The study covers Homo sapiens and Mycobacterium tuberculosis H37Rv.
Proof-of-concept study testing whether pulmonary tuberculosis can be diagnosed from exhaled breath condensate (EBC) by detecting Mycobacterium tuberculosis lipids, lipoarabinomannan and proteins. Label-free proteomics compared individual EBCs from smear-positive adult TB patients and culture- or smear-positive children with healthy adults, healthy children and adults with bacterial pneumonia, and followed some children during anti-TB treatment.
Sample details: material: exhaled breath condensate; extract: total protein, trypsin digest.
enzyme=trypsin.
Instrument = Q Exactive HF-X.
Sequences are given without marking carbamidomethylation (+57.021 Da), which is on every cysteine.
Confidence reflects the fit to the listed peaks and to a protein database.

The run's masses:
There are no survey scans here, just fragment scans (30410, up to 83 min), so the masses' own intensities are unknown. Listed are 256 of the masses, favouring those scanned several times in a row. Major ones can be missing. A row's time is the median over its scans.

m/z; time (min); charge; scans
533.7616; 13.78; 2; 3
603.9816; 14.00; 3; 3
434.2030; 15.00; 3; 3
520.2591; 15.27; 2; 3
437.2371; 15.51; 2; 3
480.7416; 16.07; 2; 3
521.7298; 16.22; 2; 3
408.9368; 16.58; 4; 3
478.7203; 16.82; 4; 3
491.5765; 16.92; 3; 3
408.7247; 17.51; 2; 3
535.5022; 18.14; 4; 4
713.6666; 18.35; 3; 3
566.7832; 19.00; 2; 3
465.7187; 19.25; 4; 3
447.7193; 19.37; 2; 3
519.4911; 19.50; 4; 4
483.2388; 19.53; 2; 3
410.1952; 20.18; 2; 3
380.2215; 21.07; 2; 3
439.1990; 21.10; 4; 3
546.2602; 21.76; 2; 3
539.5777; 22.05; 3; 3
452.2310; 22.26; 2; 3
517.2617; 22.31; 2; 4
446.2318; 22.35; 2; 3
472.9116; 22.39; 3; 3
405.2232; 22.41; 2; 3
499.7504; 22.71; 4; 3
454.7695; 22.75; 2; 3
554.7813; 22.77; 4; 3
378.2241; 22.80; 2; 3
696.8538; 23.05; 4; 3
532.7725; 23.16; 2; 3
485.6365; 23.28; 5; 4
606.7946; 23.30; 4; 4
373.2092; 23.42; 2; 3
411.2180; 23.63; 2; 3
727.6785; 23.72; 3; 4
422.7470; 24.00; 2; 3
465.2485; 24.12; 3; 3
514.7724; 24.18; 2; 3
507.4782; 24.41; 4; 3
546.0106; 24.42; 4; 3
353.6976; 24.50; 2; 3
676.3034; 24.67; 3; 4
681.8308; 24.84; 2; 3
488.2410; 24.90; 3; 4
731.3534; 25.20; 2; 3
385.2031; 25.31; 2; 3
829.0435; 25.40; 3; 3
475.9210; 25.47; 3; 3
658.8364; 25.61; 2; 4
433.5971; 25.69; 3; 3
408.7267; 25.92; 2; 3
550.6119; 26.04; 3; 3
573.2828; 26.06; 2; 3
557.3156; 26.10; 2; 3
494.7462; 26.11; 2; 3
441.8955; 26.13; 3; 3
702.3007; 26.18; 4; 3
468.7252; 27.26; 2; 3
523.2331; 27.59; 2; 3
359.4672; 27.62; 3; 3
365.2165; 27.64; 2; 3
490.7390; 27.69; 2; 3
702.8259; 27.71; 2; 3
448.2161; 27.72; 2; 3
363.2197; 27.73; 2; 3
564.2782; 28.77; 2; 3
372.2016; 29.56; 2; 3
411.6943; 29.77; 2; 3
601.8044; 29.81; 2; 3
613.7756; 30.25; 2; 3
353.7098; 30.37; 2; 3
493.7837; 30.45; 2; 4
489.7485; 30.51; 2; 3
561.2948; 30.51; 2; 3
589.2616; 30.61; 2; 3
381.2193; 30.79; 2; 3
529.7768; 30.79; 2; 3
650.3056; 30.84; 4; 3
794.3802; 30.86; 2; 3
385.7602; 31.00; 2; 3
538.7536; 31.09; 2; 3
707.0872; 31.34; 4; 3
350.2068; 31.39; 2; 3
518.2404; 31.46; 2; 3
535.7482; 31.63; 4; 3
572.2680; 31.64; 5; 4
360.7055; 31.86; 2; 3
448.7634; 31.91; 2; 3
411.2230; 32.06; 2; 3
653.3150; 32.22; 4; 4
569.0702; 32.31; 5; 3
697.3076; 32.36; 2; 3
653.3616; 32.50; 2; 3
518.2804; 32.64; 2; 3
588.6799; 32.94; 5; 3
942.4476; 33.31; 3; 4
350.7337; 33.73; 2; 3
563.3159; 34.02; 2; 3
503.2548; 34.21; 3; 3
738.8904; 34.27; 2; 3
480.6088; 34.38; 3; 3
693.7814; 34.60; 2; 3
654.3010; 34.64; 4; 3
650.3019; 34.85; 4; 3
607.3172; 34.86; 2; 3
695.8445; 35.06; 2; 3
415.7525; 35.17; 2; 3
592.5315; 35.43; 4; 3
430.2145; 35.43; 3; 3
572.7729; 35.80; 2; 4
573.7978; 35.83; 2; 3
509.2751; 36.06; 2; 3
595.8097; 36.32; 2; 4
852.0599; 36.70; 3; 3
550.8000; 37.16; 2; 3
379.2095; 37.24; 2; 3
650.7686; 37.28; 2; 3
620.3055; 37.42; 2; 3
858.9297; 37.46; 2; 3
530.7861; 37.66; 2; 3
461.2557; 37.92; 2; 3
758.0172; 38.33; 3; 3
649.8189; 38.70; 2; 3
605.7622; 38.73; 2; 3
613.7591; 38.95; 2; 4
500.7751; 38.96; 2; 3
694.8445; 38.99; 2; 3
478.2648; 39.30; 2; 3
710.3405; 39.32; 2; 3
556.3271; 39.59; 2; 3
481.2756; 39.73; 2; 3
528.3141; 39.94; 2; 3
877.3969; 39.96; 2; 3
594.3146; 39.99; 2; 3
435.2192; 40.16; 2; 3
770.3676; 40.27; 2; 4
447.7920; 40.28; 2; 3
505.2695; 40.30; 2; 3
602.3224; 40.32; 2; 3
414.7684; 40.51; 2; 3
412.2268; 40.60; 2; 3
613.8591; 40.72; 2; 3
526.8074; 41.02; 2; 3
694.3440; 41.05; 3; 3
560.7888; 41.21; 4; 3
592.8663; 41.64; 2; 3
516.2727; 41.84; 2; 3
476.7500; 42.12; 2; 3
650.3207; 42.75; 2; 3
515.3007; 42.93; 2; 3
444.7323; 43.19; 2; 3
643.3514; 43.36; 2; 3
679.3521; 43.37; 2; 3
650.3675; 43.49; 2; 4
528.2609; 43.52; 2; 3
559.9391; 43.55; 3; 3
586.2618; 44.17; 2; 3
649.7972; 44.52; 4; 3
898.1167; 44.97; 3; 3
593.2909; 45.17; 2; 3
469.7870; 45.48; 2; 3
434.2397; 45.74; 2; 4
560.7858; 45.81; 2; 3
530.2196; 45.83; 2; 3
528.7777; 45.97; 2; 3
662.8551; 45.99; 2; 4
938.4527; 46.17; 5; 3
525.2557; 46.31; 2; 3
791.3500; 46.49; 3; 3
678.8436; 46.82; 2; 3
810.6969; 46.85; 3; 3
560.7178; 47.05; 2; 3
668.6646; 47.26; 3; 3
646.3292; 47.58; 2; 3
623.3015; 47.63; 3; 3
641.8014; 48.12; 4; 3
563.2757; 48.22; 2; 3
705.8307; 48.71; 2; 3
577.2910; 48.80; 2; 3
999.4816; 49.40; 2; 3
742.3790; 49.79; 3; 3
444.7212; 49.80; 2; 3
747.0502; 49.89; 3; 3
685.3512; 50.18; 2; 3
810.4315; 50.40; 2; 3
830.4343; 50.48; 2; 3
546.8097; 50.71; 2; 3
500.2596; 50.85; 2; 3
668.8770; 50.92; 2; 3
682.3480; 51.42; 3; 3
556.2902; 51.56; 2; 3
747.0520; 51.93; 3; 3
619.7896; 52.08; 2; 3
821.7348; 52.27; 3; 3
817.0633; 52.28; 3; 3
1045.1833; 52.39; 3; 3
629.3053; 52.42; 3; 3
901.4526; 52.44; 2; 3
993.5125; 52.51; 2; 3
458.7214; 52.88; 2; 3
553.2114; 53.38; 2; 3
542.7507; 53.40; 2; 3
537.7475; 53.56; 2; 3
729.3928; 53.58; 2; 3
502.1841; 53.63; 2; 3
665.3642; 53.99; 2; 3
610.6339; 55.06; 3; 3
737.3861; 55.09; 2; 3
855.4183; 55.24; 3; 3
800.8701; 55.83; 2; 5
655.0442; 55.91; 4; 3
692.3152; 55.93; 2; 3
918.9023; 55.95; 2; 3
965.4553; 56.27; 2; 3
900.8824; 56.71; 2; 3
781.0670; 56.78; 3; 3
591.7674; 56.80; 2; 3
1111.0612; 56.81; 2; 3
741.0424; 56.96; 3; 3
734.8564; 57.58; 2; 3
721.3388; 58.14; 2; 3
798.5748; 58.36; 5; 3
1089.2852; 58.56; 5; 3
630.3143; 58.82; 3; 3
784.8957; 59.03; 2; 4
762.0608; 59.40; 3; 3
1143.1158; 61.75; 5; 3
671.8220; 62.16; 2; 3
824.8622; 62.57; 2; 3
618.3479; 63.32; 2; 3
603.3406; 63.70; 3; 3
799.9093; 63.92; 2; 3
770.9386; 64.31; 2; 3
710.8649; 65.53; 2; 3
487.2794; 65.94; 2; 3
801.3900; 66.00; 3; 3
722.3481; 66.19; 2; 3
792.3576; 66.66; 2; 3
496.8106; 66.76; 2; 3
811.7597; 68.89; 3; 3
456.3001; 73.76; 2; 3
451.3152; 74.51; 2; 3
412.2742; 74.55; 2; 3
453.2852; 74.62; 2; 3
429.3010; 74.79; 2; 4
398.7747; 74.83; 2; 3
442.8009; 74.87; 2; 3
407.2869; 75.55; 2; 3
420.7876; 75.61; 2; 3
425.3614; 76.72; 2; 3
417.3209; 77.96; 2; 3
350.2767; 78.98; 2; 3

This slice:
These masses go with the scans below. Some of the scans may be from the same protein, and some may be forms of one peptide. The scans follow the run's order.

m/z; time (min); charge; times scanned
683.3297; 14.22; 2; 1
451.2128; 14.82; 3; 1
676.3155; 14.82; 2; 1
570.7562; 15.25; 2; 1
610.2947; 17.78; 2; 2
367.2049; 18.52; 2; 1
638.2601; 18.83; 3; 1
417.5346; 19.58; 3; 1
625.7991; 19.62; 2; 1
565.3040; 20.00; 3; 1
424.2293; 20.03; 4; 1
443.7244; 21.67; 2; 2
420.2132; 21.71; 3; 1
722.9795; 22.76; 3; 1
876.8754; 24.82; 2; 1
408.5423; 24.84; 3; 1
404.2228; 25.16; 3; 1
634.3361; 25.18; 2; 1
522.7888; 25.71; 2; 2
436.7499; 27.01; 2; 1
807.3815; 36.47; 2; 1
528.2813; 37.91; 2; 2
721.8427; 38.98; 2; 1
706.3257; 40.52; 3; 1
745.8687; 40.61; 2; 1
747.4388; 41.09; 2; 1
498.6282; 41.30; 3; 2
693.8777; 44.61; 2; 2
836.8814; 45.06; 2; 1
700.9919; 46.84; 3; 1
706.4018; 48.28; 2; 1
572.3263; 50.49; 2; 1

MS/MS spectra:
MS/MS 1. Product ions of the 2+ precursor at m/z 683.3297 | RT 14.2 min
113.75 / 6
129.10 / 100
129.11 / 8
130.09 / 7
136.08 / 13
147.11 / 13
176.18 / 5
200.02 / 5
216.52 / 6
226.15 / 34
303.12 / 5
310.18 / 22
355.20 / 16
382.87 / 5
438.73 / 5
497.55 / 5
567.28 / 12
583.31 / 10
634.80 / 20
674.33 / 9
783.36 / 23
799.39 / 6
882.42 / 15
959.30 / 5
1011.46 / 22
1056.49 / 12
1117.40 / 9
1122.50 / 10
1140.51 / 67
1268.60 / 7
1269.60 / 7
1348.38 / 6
Peak annotations: {"y1-H2O": 129.10, "y1-NH3": 130.09, "Y immonium": 136.08, "y1": 147.11, "b2": 226.15, "y2": 310.18, "b3": 355.20, "y4": 567.28, "b5": 583.31, "y10++": 634.80, "parent-H2O++": 674.33, "y6": 783.36, "b7": 799.39, "y7": 882.42, "y8": 1011.46, "b9": 1056.49, "y9-H2O": 1122.50, "y9": 1140.51, "y10": 1268.60}
Peptide candidates: {"PKEEVSEQEYK": "high"}
Protein: Chaperone protein HtpG (htpG, P9WMJ7)

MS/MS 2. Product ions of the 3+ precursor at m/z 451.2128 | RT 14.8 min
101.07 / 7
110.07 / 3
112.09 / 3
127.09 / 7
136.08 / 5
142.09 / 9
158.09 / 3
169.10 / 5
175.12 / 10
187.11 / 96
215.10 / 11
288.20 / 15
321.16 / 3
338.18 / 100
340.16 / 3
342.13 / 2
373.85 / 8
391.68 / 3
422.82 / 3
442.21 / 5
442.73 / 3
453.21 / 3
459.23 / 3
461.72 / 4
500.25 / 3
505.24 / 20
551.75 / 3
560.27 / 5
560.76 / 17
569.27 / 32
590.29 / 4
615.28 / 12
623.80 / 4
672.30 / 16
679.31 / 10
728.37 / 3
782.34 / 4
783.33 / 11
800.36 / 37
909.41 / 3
Peak annotations: {"Q immonium": 101.07, "R-NH3 immonium": 112.09, "Y immonium": 136.08, "y1-NH3": 158.09, "y1": 175.12, "a2": 187.11, "b2": 215.10, "y2-NH3": 321.16, "y2": 338.18, "y5++": 340.16, "int(PED)": 342.13, "y3": 453.21, "int(QSSR)": 459.23, "y7++": 461.72, "y8++": 505.24, "y9-H2O++": 560.27, "y9-NH3++": 560.76, "y9++": 569.27, "y5": 679.31}
Peptide candidates: {"DVQSSRPEDYR": "high"}
Protein: Chaperone protein HtpG (htpG, P9WMJ7)

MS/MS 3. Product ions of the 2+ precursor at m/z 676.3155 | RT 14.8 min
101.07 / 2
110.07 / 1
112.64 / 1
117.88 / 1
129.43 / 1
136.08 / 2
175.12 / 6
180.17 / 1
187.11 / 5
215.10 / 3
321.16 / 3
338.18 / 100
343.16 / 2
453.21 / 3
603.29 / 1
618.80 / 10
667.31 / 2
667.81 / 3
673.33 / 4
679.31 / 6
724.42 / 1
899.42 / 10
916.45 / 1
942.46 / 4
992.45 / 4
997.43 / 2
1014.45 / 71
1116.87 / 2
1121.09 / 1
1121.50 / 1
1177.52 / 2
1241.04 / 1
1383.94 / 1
Same neutral mass as scan 2, in a different charge state and at about the same time. Shared peaks include scan 2's b2, y1, y2, y3 and y5.
Peak annotations: {"Q immonium": 101.07, "Y immonium": 136.08, "y1": 175.12, "a2": 187.11, "b2": 215.10, "y2-NH3": 321.16, "y2": 338.18, "b3": 343.16, "y3": 453.21, "y10++": 618.80, "parent-H2O++": 667.31, "parent-NH3++": 667.81, "b6": 673.33, "y5": 679.31, "b8": 899.42, "y8-NH3": 992.45, "b9-NH3": 997.43, "b9": 1014.45, "b10": 1177.52}
Peptide candidates: {"DVQSSRPEDYR": "high"}
Protein: Chaperone protein HtpG (htpG, P9WMJ7)

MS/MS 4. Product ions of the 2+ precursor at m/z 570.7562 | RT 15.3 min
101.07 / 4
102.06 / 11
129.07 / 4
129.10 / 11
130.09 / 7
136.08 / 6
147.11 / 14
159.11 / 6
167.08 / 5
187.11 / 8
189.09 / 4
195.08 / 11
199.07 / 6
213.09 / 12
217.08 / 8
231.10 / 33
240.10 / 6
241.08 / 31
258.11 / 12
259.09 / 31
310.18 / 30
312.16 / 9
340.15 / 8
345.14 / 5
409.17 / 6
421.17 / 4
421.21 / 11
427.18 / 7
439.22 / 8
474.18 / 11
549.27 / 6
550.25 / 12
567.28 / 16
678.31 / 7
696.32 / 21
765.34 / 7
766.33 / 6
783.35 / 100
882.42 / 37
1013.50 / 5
Relative to scan 1, the neutral mass is about 225.15 Da lighter. Shared peaks include scan 1's y1, y2, y4, y6 and y7.
Peak annotations: {"Q immonium": 101.07, "a1": 102.06, "y1-H2O": 129.10, "y1-NH3": 130.09, "Y immonium": 136.08, "y1": 147.11, "int(VS-CO)": 159.11, "int(VS)": 187.11, "int(SE-CO)": 189.09, "int(SE-H2O)": 199.07, "int(SE)": 217.08, "a2": 231.10, "int(EQ-H2O)": 240.10, "b2-H2O": 241.08, "int(EQ)": 258.11, "b2": 259.09, "y2": 310.18, "b3-H2O": 340.15, "int(SEQ)": 345.14, "int(QEY)": 421.17, "y3-H2O": 421.21, "b4-H2O": 427.18, "y3": 439.22, "int(SEQE)": 474.18, "y4-H2O": 549.27, "y4-NH3": 550.25, "y4": 567.28, "y5-H2O": 678.31, "y5": 696.32, "y6-H2O": 765.34, "y6-NH3": 766.33, "y6": 783.35, "y7": 882.42}
Peptide candidates: {"EEVSEQEYK": "high"}
Protein: Chaperone protein HtpG (htpG, P9WMJ7)

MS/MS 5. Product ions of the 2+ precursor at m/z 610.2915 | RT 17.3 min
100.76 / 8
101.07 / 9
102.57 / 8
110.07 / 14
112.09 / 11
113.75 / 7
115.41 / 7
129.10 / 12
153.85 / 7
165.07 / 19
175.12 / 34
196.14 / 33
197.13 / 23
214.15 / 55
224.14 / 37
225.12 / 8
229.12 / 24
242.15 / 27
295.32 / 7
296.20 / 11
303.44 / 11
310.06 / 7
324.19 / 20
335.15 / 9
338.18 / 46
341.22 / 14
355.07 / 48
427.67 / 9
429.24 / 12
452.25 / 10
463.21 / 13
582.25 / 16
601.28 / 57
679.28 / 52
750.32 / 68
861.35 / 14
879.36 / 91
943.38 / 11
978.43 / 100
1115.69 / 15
Peak annotations: {"a1": 101.07, "R-NH3 immonium": 112.09, "y1": 175.12, "a2": 214.15, "b2-H2O": 224.14, "b2-NH3": 225.12, "int(VE)": 229.12, "b2": 242.15, "b3-NH3": 324.19, "y2": 335.15, "b3": 341.22, "b4-H2O": 452.25, "y3": 463.21, "parent-H2O++": 601.28, "y5": 679.28, "y6": 750.32, "y7-H2O": 861.35, "y7": 879.36, "y8": 978.43}
Peptide candidates: {"QLVEASEQCR": "high"}
Protein: ESX-1 secretion system protein EccA1 (eccA1, P9WPH9)

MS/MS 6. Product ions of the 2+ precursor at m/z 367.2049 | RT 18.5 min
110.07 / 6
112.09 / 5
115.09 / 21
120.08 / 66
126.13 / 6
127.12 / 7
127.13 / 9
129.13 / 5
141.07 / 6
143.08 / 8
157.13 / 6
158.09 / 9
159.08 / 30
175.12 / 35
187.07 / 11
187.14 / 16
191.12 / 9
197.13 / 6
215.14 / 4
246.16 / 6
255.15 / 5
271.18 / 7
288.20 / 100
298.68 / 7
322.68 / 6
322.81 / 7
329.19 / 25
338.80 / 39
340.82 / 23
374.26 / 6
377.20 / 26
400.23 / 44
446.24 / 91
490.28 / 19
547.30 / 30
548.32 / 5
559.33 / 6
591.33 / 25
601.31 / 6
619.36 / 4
Peak annotations: {"R-NH3 immonium": 112.09, "a2": 115.09, "b2": 143.08, "y1-NH3": 158.09, "y1": 175.12, "y2": 246.16, "y6-H2O++": 322.68, "y3": 377.20, "y4": 490.28, "y5": 591.33}
Peptide candidates: {"AATLMAR": "high"}
Protein: ESX-1 secretion system protein EccA1 (eccA1, P9WPH9)

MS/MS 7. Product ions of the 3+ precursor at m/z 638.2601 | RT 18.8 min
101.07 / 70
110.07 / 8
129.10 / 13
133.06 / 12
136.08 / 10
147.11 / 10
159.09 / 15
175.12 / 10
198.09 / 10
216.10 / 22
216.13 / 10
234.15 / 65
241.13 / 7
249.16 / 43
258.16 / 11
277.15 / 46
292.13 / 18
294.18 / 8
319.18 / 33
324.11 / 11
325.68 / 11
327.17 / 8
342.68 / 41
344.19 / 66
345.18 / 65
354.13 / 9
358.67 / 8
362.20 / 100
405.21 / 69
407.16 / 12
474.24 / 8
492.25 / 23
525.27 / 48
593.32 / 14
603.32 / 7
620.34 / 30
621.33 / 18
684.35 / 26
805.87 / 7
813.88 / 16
Peak annotations: nothing assigned
Peptide candidates: unknown

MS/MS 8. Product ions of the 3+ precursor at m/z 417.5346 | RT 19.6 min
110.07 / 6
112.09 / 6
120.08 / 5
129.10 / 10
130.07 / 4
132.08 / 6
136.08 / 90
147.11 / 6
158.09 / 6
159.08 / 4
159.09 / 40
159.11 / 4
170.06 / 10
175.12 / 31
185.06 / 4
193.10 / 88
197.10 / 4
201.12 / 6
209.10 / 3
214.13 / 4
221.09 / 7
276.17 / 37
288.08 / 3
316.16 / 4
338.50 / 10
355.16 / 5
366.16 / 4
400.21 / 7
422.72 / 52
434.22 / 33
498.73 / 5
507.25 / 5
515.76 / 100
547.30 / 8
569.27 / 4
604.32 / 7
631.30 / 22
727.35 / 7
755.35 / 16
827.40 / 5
Peak annotations: {"R-NH3 immonium": 112.09, "Y immonium": 136.08, "y1-NH3": 158.09, "W immonium": 159.09, "y1": 175.12, "a2": 193.10, "int(GR)": 214.13, "b2": 221.09, "y2": 276.17, "y5++": 316.16, "int(WGR)": 400.21, "y7++": 422.72, "y8-NH3++": 507.25, "y8++": 515.76, "y5": 631.30, "y7-NH3": 827.40}
Peptide candidates: {"GYWGRPEETR": "high"}
Protein: Acyl-AMP synthetase (fadD31, I6Y7V6)

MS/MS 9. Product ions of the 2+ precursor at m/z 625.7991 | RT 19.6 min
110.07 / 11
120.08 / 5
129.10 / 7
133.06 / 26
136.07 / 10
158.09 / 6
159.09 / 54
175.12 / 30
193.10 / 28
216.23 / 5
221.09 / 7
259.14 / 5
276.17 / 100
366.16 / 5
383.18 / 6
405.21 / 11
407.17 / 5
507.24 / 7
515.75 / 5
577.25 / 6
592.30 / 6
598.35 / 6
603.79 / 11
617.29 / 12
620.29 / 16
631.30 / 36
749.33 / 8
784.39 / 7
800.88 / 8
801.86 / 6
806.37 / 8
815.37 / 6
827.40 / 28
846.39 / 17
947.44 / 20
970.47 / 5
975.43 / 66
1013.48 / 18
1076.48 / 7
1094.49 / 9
The same neutral mass as scan 8, at another charge and at about the same time. Shared peaks include scan 8's b2, y1, y2, y5 and y8++.
Peak annotations: {"Y immonium": 136.07, "y1-NH3": 158.09, "W immonium": 159.09, "y1": 175.12, "a2": 193.10, "b2": 221.09, "y2-NH3": 259.14, "y2": 276.17, "y3": 405.21, "b3": 407.17, "y8-NH3++": 507.24, "y8++": 515.75, "a5": 592.30, "parent-NH3++": 617.29, "b5": 620.29, "y5": 631.30, "y7-NH3": 827.40, "b7": 846.39, "a8": 947.44, "b8": 975.43, "y8-NH3": 1013.48, "b9": 1076.48}
Peptide candidates: {"GYWGRPEETR": "high"}
Protein: Acyl-AMP synthetase (fadD31, I6Y7V6)

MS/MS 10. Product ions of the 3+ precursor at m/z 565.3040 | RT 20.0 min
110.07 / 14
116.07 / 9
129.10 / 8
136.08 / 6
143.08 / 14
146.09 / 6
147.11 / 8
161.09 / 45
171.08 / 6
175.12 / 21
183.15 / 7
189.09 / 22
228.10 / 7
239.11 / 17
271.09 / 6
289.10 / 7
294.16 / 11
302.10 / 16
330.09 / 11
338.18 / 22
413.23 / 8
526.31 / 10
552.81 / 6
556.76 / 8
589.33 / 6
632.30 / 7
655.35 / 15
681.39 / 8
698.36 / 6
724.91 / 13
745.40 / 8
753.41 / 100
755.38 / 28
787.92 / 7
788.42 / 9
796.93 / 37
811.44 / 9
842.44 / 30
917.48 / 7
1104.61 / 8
Peak annotations: {"H immonium": 110.07, "a2": 161.09, "b2-H2O": 171.08, "y1": 175.12, "b2": 189.09, "b3-H2O": 228.10, "int(TH)": 239.11, "y3": 413.23, "y4": 526.31, "y10++": 552.81, "y5": 655.35, "y12++": 681.39, "y13++": 724.91, "y14++": 753.41, "y15-H2O++": 787.92, "y15-NH3++": 788.42, "y15++": 796.93, "y7": 811.44, "y10": 1104.61}
Peptide candidates: {"TSGSTRPPVGVEITHR": "high"}
Protein: Acyl-AMP synthetase (fadD31, I6Y7V6)

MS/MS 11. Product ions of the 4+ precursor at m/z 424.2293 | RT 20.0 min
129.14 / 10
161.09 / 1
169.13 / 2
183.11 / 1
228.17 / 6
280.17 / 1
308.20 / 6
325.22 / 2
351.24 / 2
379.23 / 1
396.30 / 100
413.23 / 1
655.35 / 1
Peak annotations: {"a2": 161.09, "y3": 413.23, "y5": 655.35}
Peptide candidates: {"TSGSTRPPVGVEITHR": "low"}
Protein: Acyl-AMP synthetase (fadD31, I6Y7V6), if the peptide is right

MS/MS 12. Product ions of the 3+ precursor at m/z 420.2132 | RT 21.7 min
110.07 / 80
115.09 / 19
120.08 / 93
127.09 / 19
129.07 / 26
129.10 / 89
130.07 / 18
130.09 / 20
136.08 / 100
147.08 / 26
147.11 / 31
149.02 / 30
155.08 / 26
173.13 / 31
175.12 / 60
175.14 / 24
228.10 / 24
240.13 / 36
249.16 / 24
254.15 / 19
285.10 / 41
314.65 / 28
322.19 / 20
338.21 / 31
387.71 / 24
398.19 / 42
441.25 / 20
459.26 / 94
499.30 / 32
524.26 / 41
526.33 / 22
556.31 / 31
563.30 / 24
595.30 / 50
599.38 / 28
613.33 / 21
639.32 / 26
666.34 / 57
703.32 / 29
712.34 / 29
Peak annotations: {"H immonium": 110.07, "F immonium": 120.08, "y1-H2O": 129.10, "y1-NH3": 130.09, "y1": 147.11, "b2": 285.10, "b5-H2O++": 314.65, "b3": 398.19, "y5-H2O": 441.25, "y5": 459.26, "y6": 556.31, "y7": 613.33, "b6": 703.32}
Peptide candidates: {"HM[+15.9949]IFTGPPGTGK": "high"}
Protein: ESX-1 secretion system protein EccA1 (eccA1, P9WPH9)

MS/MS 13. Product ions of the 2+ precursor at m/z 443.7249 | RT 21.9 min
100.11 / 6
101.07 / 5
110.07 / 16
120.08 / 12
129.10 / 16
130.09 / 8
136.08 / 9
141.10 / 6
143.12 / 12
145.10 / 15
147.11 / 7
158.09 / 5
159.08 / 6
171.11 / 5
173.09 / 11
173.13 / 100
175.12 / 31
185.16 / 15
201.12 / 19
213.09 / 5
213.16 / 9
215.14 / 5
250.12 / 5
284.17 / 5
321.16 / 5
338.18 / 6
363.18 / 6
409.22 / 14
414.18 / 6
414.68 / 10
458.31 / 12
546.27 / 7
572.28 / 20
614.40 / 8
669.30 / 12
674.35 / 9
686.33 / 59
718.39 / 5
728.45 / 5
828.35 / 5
Peak annotations: {"Y immonium": 136.08, "y1-NH3": 158.09, "a2": 173.13, "y1": 175.12, "b2": 201.12, "y2-NH3": 321.16, "y2": 338.18, "y3": 409.22, "y4": 572.28, "y5-NH3": 669.30, "y5": 686.33}
Peptide candidates: {"SLNYAYR": "high"}
Protein: Large ribosomal subunit protein bL20 (rplT, P9WHC5)

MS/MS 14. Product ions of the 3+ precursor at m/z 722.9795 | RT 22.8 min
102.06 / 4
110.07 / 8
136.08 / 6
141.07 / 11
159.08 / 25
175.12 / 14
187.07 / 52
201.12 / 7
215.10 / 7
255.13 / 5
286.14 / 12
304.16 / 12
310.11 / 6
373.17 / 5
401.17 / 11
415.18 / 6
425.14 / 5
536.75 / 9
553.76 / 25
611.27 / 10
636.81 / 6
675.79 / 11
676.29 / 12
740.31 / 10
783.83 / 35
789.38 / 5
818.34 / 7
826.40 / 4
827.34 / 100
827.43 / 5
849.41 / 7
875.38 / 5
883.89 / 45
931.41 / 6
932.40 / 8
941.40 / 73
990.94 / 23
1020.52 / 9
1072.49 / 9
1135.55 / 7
Peak annotations: {"E immonium": 102.06, "a2": 159.08, "y1": 175.12, "b2": 187.07, "int(LS)": 201.12, "int(VD)": 215.10, "b3": 286.14, "y2": 304.16, "a4": 373.17, "b4": 401.17, "y9++": 553.76, "y10++": 611.27, "y11++": 675.79, "y11++ iso1": 676.29, "y12++": 740.31, "y13++": 783.83, "y6": 789.38, "y14-H2O++": 818.34, "y14++": 827.34, "y15-NH3++": 875.38, "y15++": 883.89, "y16++": 941.40, "y17++": 990.94}
Peptide candidates: {"GEVDLSSEEDTSEAEREER": "high"}
Protein: Chaperone protein HtpG (htpG, P9WMJ7)

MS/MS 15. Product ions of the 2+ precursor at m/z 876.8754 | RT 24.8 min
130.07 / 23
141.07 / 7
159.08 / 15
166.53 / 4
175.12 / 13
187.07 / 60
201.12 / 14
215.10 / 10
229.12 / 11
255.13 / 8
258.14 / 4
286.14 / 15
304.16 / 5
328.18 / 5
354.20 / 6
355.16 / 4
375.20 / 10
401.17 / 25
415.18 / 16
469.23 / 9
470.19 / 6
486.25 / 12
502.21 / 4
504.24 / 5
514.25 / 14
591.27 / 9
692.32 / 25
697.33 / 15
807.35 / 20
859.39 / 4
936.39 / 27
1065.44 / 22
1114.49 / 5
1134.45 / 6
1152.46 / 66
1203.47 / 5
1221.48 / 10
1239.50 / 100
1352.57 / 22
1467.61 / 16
Relative to scan 14, the neutral mass is about 414.18 Da lighter. The peaks in common include scan 14's b2, b3, b4, y1 and y2. Shifted by that mass: that scan's y6 to 375.20 (y3 here).
Peak annotations: {"a2": 159.08, "y1": 175.12, "b2": 187.07, "int(LS)": 201.12, "int(VD)": 215.10, "int(EV)": 229.12, "a3": 258.14, "b3": 286.14, "y2": 304.16, "int(VDL)": 328.18, "y3": 375.20, "b4": 401.17, "a5": 486.25, "y4": 504.24, "b5": 514.25, "y5": 591.27, "y6": 692.32, "y7": 807.35, "y8": 936.39, "y9": 1065.44, "y10-H2O": 1134.45, "y10": 1152.46, "y11-H2O": 1221.48, "y11": 1239.50, "y12": 1352.57, "y13": 1467.61}
Peptide candidates: {"GEVDLSSEEDTSEAER": "high"}
Protein: Chaperone protein HtpG (htpG, P9WMJ7)

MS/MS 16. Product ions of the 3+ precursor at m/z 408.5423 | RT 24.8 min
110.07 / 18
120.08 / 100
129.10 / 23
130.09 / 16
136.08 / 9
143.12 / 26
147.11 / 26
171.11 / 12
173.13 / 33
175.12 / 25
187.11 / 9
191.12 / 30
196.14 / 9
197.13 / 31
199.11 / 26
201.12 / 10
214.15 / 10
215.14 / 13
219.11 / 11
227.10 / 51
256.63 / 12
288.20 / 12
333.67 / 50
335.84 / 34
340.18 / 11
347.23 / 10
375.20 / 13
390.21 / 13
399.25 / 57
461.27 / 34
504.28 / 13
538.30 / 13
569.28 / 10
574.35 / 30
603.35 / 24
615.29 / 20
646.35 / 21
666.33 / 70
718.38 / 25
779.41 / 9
Peak annotations: {"H immonium": 110.07, "F immonium": 120.08, "y1": 175.12, "a2": 191.12, "b2": 219.11, "y4++": 256.63, "y6++": 333.67, "y9+++": 335.84, "int(PEL)": 340.18, "y3": 375.20, "y7++": 390.21, "y5": 569.28, "y6": 666.33, "y7": 779.41}
Peptide candidates: {"FAPELPGHAER": "high"}
Protein: Acyl-AMP synthetase (fadD31, I6Y7V6)

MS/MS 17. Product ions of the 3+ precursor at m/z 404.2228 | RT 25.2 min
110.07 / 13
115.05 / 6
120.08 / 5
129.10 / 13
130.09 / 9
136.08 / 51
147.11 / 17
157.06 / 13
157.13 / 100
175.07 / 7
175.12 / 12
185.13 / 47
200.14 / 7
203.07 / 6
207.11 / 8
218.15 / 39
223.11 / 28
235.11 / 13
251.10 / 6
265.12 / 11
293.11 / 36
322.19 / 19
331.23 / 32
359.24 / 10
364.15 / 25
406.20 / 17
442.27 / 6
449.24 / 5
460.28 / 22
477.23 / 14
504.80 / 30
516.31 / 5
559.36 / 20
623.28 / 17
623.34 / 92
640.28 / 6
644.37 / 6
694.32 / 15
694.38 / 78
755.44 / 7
Peak annotations: {"a2": 175.07, "y1": 175.12, "b2": 203.07, "y3": 359.24, "y9++": 504.80, "y7": 755.44}
Peptide candidates: {"SDPRPALDAIR": "fairly high"}
Protein: Acyl-AMP synthetase (fadD31, I6Y7V6)

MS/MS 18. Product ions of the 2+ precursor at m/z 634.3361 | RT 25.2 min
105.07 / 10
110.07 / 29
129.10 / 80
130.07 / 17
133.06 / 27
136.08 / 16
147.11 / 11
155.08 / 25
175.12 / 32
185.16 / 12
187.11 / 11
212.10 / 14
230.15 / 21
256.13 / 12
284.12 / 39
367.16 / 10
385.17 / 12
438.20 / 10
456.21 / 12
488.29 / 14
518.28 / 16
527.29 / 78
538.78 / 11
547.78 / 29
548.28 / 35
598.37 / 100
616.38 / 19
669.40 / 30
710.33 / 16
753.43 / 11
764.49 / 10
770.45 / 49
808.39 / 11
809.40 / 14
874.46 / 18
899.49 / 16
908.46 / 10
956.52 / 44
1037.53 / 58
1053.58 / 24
Peak annotations: {"int(PG)": 155.08, "y1": 175.12, "a2": 187.11, "int(PGE)": 284.12, "int(PGET)": 385.17, "int(PGETA)": 456.21, "y11-H2O++": 518.28, "y11++": 527.29, "y6": 598.37, "y7": 669.40, "y8": 770.45, "y9": 899.49, "y10": 956.52, "y11": 1053.58}
Peptide candidates: {"VDPGETAPVGAVR": "high"}
Protein: 8-oxo-(d)GTP phosphatase (mutT1, P9WIY3)

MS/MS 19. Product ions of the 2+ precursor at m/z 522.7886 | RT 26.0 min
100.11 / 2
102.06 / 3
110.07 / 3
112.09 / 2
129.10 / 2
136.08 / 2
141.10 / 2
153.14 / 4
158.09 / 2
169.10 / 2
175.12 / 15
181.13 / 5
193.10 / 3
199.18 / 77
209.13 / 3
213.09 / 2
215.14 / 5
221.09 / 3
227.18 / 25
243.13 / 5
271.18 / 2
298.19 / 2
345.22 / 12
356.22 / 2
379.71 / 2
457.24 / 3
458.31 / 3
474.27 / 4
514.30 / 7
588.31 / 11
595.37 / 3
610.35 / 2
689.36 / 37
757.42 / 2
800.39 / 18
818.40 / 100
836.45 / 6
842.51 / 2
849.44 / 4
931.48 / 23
Peak annotations: {"E immonium": 102.06, "R-NH3 immonium": 112.09, "y1-NH3": 158.09, "y1": 175.12, "a2": 199.18, "int(LE-CO)": 215.14, "b2": 227.18, "int(LE)": 243.13, "y2-NH3": 271.18, "y3": 345.22, "b3": 356.22, "y4-NH3": 457.24, "y4": 474.27, "y5": 588.31, "y6": 689.36, "y7-H2O": 800.39, "y7": 818.40, "y8": 931.48}
Peptide candidates: {"LLETNEGLR": "high"}
Protein: ESX-1 secretion system protein EccA1 (eccA1, P9WPH9)

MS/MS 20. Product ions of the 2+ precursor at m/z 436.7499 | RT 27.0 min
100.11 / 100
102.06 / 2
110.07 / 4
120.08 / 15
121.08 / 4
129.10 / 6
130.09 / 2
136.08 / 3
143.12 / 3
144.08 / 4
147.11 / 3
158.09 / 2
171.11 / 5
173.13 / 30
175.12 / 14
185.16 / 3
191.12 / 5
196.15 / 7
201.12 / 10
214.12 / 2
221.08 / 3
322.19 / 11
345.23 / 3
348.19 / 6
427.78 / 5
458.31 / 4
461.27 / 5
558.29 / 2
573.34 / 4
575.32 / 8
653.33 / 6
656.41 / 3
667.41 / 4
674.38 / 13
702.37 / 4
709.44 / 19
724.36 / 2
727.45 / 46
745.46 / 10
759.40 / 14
Peak annotations: {"E immonium": 102.06, "a2": 143.12, "y1-NH3": 158.09, "b2": 171.11, "y1": 175.12, "y3": 345.23, "y4": 458.31, "y5": 573.34, "y6": 702.37, "y7": 759.40}
Peptide candidates: {"LGEDLAVR": "fairly high"}
Protein: Bifunctional AAC/APH (Rv3225c, O05841)

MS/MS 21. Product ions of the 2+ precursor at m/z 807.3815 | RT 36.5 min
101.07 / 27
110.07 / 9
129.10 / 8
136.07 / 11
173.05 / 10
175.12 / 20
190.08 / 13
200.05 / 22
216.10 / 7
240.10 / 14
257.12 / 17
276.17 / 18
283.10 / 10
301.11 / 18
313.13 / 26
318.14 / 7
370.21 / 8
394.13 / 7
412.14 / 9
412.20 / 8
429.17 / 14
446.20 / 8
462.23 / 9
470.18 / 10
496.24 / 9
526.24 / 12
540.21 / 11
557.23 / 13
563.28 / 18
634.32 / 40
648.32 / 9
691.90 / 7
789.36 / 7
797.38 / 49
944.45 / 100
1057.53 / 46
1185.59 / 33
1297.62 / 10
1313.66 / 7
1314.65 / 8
Peak annotations: {"Q immonium": 101.07, "Y immonium": 136.07, "b2": 173.05, "y1": 175.12, "int(QQ)": 257.12, "y2": 276.17, "b3-H2O": 283.10, "b3": 301.11, "int(QQI)": 370.21, "b4-NH3": 412.14, "b4": 429.17, "y4": 462.23, "b5-NH3": 540.21, "b5": 557.23, "y5": 563.28, "y6": 634.32, "y11-H2O++": 648.32, "y7": 797.38, "y8": 944.45, "y9": 1057.53, "y10": 1185.59}
Peptide candidates: {"DGQQQIFYATGETR": "high"}
Protein: Chaperone protein HtpG (htpG, P9WMJ7)

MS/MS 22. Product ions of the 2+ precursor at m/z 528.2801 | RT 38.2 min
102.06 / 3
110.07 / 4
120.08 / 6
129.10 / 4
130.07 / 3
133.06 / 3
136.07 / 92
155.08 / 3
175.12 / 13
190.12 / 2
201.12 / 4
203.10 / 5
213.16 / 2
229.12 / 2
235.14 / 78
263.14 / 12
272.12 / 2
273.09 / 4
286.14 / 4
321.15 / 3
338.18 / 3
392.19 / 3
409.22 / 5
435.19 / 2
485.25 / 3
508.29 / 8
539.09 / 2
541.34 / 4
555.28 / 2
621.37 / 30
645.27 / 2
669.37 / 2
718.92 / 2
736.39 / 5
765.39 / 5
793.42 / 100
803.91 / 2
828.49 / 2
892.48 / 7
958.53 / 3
Peak annotations: {"Y immonium": 136.07, "y1": 175.12, "int(DL-CO)": 201.12, "int(LV)": 213.16, "int(DL)": 229.12, "a2": 235.14, "b2": 263.14, "int(VGD)": 272.12, "int(GDL)": 286.14, "y2-NH3": 321.15, "y2": 338.18, "y3-NH3": 392.19, "y3": 409.22, "b4": 435.19, "y4": 508.29, "y5": 621.37, "y6": 736.39, "y7": 793.42, "y8": 892.48}
Peptide candidates: {"YVGDLVAYR": "high"}
Protein: Acyl-AMP synthetase (fadD31, I6Y7V6)

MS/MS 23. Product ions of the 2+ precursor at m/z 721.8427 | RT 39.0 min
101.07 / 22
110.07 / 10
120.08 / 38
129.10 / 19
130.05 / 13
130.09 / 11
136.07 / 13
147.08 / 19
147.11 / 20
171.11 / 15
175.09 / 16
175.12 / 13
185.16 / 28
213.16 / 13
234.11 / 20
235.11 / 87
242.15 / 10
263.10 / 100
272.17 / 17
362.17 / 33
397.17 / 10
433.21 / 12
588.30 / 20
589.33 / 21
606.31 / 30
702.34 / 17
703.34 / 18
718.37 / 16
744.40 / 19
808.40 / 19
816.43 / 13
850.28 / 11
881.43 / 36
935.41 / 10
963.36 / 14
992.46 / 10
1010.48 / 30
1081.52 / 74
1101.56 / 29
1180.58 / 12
Peak annotations: {"Q immonium": 101.07, "F immonium": 120.08, "y1-H2O": 129.10, "y1-NH3": 130.09, "Y immonium": 136.07, "y1": 147.11, "int(VA)": 171.11, "a2": 235.11, "b2": 263.10, "b3": 362.17, "b4": 433.21, "y6": 589.33, "y7": 718.37, "y8": 881.43, "y9-H2O": 992.46, "y9": 1010.48, "y10": 1081.52, "y11": 1180.58}
Peptide candidates: {"DFVAEYEGQSAVK": "high"}
Protein: ESX-1 secretion system protein EccA1 (eccA1, P9WPH9)

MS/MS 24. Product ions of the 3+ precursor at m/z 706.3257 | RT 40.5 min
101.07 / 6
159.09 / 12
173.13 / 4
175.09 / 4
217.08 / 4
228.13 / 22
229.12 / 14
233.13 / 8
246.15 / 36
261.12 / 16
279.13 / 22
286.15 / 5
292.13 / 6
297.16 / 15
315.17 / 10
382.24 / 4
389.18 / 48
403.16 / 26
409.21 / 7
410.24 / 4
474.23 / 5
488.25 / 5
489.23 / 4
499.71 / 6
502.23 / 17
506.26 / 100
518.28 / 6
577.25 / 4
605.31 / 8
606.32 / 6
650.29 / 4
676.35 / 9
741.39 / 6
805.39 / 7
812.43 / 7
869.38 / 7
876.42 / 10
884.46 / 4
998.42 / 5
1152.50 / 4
Peak annotations: {"Q immonium": 101.07, "y9++": 474.23, "b8++": 499.71, "y4": 518.28, "y5": 605.31, "y6": 676.35, "y7-CH4SO": 741.39, "y7": 805.39, "y8-CH4SO": 812.43, "b7": 869.38, "y8": 876.42, "b8": 998.42, "b10-H2O": 1152.50}
Peptide candidates: {"N[+0.9840]HYPQDIEATAAEASPM[+15.9949]VR": "medium", "NHYPQ[+0.9840]DIEATAAEASPM[+15.9949]VR": "very low"}
Protein: Acyl-AMP synthetase (fadD31, I6Y7V6)

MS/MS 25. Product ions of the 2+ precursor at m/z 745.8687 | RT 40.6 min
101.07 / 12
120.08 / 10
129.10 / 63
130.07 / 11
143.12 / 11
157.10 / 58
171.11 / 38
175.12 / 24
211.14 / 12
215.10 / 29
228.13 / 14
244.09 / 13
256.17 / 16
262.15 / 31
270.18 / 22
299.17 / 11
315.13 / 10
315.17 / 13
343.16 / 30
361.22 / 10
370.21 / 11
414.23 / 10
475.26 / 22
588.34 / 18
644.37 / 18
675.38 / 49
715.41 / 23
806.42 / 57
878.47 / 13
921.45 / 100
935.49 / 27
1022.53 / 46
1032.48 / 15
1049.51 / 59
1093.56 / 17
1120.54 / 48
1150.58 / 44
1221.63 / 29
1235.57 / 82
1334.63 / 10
Peak annotations: {"Q immonium": 101.07, "a2": 129.10, "b2": 157.10, "y1": 175.12, "int(VD)": 215.10, "int(LN)": 228.13, "int(QD)": 244.09, "b3": 256.17, "y2": 262.15, "int(DAQ)": 315.13, "int(SLN)": 315.17, "y3": 361.22, "int(SLNV)": 414.23, "y4": 475.26, "y5": 588.34, "y6": 675.38, "y7": 806.42, "y8": 921.45, "y9-NH3": 1032.48, "y9": 1049.51, "y10": 1120.54, "y11": 1235.57, "y12": 1334.63}
Peptide candidates: {"GVVDAQDMSLNVSR": "high"}
Protein: Chaperone protein HtpG (htpG, P9WMJ7)

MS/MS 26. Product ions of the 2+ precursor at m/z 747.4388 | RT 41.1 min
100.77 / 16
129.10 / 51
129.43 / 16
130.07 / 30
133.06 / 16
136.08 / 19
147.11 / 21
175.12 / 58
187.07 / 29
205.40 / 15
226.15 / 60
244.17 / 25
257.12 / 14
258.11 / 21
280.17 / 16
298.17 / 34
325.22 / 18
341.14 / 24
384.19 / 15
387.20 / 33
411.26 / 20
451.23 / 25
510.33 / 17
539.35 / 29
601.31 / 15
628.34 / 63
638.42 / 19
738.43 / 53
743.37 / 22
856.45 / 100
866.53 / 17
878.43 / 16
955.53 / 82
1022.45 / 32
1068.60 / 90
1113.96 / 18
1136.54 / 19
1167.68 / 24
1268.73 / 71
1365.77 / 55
Peak annotations: {"y1": 175.12, "b2": 226.15, "int(PTV-H2O)": 280.17, "int(PTV)": 298.17, "y3": 387.20, "int(PTVL)": 411.26, "int(PTVLV)": 510.33, "b5": 539.35, "y5": 628.34, "b6": 638.42, "parent-H2O++": 738.43, "y6": 743.37, "y7": 856.45, "b8": 866.53, "y8": 955.53, "y9": 1068.60, "y10": 1167.68, "y11": 1268.73, "y12": 1365.77}
Peptide candidates: {"KPTVLVIDQIPDR": "high"}
Protein: Acyl-AMP synthetase (fadD31, I6Y7V6)

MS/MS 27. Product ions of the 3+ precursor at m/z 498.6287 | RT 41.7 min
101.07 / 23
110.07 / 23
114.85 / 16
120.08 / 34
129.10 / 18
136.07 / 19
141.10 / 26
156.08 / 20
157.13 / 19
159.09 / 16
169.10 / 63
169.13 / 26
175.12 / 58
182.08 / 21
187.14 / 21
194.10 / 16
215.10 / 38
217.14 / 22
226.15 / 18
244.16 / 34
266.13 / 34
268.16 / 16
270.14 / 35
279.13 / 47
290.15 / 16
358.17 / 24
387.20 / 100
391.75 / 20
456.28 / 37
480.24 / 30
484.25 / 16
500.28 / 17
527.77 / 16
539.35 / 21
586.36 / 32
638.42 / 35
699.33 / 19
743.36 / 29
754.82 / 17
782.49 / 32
The same neutral mass as scan 26, at another charge. Recurring here: that scan's b2, b5, b6, y1, y3 and y6.
Peak annotations: {"Q immonium": 101.07, "y1": 175.12, "y3++": 194.10, "b2": 226.15, "y2": 290.15, "y3": 387.20, "y4": 500.28, "b5": 539.35, "b6": 638.42, "y6": 743.36}
Peptide candidates: {"KPTVLVIDQIPDR": "high"}
Protein: Acyl-AMP synthetase (fadD31, I6Y7V6)

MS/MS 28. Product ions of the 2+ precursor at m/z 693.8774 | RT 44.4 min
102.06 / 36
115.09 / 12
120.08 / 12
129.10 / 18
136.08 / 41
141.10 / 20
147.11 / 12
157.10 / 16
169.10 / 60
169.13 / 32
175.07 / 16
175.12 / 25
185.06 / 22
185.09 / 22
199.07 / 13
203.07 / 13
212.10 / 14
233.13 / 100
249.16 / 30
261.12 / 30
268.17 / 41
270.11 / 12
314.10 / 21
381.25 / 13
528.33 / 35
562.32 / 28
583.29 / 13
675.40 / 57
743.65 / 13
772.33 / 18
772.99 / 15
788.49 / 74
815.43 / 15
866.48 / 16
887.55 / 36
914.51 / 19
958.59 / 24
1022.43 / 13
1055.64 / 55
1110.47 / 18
Peak annotations: {"E immonium": 102.06, "y1-H2O": 129.10, "y1": 147.11, "a2": 175.07, "b2-H2O": 185.06, "b2": 203.07, "int(PAV)": 268.17, "b3-H2O": 314.10, "int(PAVI)": 381.25, "y11++": 528.33, "y6": 562.32, "y7": 675.40, "y8": 788.49, "y9": 887.55, "y10": 958.59, "y11": 1055.64}
Peptide candidates: {"DSEPAVILTTAAAK": "high"}
Protein: Acyl-AMP synthetase (fadD31, I6Y7V6)

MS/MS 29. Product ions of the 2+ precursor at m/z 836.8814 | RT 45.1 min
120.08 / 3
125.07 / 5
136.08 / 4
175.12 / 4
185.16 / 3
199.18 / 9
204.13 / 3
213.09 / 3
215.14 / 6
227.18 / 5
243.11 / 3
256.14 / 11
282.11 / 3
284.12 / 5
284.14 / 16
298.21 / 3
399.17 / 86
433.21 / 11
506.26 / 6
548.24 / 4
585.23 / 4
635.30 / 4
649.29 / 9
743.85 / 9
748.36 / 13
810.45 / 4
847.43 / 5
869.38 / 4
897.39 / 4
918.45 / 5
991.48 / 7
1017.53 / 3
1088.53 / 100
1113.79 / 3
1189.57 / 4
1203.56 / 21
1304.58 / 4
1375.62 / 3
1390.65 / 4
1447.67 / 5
Peak annotations: {"y1": 175.12, "int(DP)": 213.09, "int(PW-CO)": 256.14, "b3": 284.12, "int(PW)": 284.14, "int(DPW)": 399.17, "y4": 433.21, "y5": 548.24, "b5": 585.23, "y6": 649.29, "y14++": 743.85, "y7": 748.36, "y8": 847.43, "y10": 991.48, "y11": 1088.53, "y12": 1203.56}
Peptide candidates: {"ADPWDPGSVVTDNSGR": "high"}
Protein: ESX-1 secretion system protein EccA1 (eccA1, P9WPH9)
Looks chimeric with: IIAADGDVSDEDLIAR/2 at m/z 836.93, with b2 227.18, b3 298.21, y8 918.45, y9 1017.53, y11 1189.57

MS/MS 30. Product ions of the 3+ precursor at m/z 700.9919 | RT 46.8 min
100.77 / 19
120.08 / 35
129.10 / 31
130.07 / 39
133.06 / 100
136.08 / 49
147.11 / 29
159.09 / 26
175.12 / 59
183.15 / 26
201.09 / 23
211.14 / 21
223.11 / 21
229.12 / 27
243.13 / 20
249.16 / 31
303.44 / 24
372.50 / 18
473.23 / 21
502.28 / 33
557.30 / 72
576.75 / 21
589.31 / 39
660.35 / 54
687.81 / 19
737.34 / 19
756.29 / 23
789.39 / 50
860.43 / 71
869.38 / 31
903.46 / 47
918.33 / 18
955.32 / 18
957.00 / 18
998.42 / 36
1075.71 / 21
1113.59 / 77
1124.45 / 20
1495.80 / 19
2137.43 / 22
Peak annotations: {"Y immonium": 136.08, "y1": 175.12, "y4-NH3++": 243.13, "y4": 502.28, "b10-H2O++": 576.75, "y5": 589.31, "y6": 660.35, "b6": 756.29, "y7": 789.39, "y8": 860.43, "b7": 869.38, "b8": 998.42}
Peptide candidates: {"N[+0.9840]HYPQDIEATAAEASPMVR": "fairly high", "NHYPQ[+0.9840]DIEATAAEASPMVR": "very low"}
Protein: Acyl-AMP synthetase (fadD31, I6Y7V6)

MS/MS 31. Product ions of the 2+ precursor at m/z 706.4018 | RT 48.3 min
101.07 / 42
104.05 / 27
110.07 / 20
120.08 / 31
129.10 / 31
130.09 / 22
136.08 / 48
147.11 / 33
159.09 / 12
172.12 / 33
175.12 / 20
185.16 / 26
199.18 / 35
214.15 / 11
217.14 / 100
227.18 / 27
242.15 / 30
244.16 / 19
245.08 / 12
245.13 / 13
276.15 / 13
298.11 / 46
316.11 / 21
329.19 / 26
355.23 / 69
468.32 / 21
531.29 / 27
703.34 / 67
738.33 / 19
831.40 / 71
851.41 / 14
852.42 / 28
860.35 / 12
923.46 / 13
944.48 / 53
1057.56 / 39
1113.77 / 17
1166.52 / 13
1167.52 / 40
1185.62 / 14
Peak annotations: {"Q immonium": 101.07, "y1": 175.12, "a2": 199.18, "b2": 227.18, "y3": 329.19, "b3": 355.23, "b4": 468.32, "y5": 531.29, "y7": 703.34, "y8": 831.40, "y9": 944.48, "y10": 1057.56, "y11": 1185.62}
Peptide candidates: {"LLQLLQGDTTPGR": "high"}
Protein: Acylphosphatase (acyP, P9WQC9)

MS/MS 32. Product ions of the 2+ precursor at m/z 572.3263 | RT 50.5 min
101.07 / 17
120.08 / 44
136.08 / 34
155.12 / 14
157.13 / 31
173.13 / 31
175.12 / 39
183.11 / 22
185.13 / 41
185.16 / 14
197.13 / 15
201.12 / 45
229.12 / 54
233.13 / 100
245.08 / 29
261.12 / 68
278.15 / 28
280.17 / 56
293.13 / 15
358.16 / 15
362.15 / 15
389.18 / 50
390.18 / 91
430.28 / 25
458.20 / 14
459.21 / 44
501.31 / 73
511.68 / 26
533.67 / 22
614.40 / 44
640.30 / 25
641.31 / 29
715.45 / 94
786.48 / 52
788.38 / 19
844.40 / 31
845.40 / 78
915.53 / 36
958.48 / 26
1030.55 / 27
Peak annotations: {"y1": 175.12, "a2": 201.12, "b2": 229.12, "b3": 358.16, "y4": 430.28, "y5": 501.31, "y6": 614.40, "y7": 715.45, "y8": 786.48, "y9": 915.53, "y10": 1030.55}
Peptide candidates: {"LDEATLAAALR": "fairly high"}
Protein: Tyrosine--tRNA ligase (tyrS, P9WFT1)

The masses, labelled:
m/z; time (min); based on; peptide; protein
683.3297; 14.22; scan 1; PKEEVSEQEYK; htpG
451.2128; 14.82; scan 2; DVQSSRPEDYR; htpG
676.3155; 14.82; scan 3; DVQSSRPEDYR; htpG
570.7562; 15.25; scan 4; EEVSEQEYK; htpG
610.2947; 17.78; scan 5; QLVEASEQCR; eccA1
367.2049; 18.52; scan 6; AATLMAR; eccA1
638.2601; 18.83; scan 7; not assigned; -
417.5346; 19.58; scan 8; GYWGRPEETR; fadD31
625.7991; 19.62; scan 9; GYWGRPEETR; fadD31
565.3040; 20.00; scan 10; TSGSTRPPVGVEITHR; fadD31
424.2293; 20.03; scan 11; TSGSTRPPVGVEITHR (uncertain); fadD31, if the peptide is right
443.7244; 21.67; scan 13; SLNYAYR; rplT
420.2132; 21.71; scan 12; HM[+15.9949]IFTGPPGTGK; eccA1
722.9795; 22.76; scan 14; GEVDLSSEEDTSEAEREER; htpG
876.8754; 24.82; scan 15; GEVDLSSEEDTSEAER; htpG
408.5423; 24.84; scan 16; FAPELPGHAER; fadD31
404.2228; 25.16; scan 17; SDPRPALDAIR; fadD31
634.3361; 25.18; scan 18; VDPGETAPVGAVR; mutT1
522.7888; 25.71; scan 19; LLETNEGLR; eccA1
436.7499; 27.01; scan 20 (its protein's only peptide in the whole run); LGEDLAVR; Bifunctional AAC/APH (O05841) (rests on one peptide)
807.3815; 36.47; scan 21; DGQQQIFYATGETR; htpG
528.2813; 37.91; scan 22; YVGDLVAYR; fadD31
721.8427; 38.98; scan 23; DFVAEYEGQSAVK; eccA1
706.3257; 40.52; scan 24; N[+0.9840]HYPQDIEATAAEASPM[+15.9949]VR (site uncertain); fadD31
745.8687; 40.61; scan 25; GVVDAQDMSLNVSR; htpG
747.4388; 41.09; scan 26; KPTVLVIDQIPDR; fadD31
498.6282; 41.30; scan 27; KPTVLVIDQIPDR; fadD31
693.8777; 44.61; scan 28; DSEPAVILTTAAAK; fadD31
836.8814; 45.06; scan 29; ADPWDPGSVVTDNSGR; eccA1
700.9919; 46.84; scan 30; N[+0.9840]HYPQDIEATAAEASPMVR (site uncertain); fadD31
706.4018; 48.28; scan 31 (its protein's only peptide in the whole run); LLQLLQGDTTPGR; acyP (rests on one peptide)
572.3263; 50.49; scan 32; LDEATLAAALR; tyrS

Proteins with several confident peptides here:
- Scans 1, 2, 3, 4, 14, 15, 21 and 25: 7 peptides of Chaperone protein HtpG (htpG, P9WMJ7). These scans cover residues 254-264, 340-353, 379-389, 440-453 and 501-519 of its 647 residues.
- Scans 5, 6, 12, 19, 23 and 29: 6 peptides of ESX-1 secretion system protein EccA1 (eccA1, P9WPH9). These scans cover residues 264-279, 308-314, 329-340, 369-381, 446-454 and 523-532 of its 573 residues.
- Scans 8, 9, 10, 16, 17, 22, 24, 26, 27, 28 and 30: 8 peptides of Acyl-AMP synthetase (fadD31, I6Y7V6). These scans cover residues 46-54, 123-133, 140-153, 168-180, 201-216, 446-455, 511-529 and 563-573 of its 620 residues. Scan 11 may belong here too.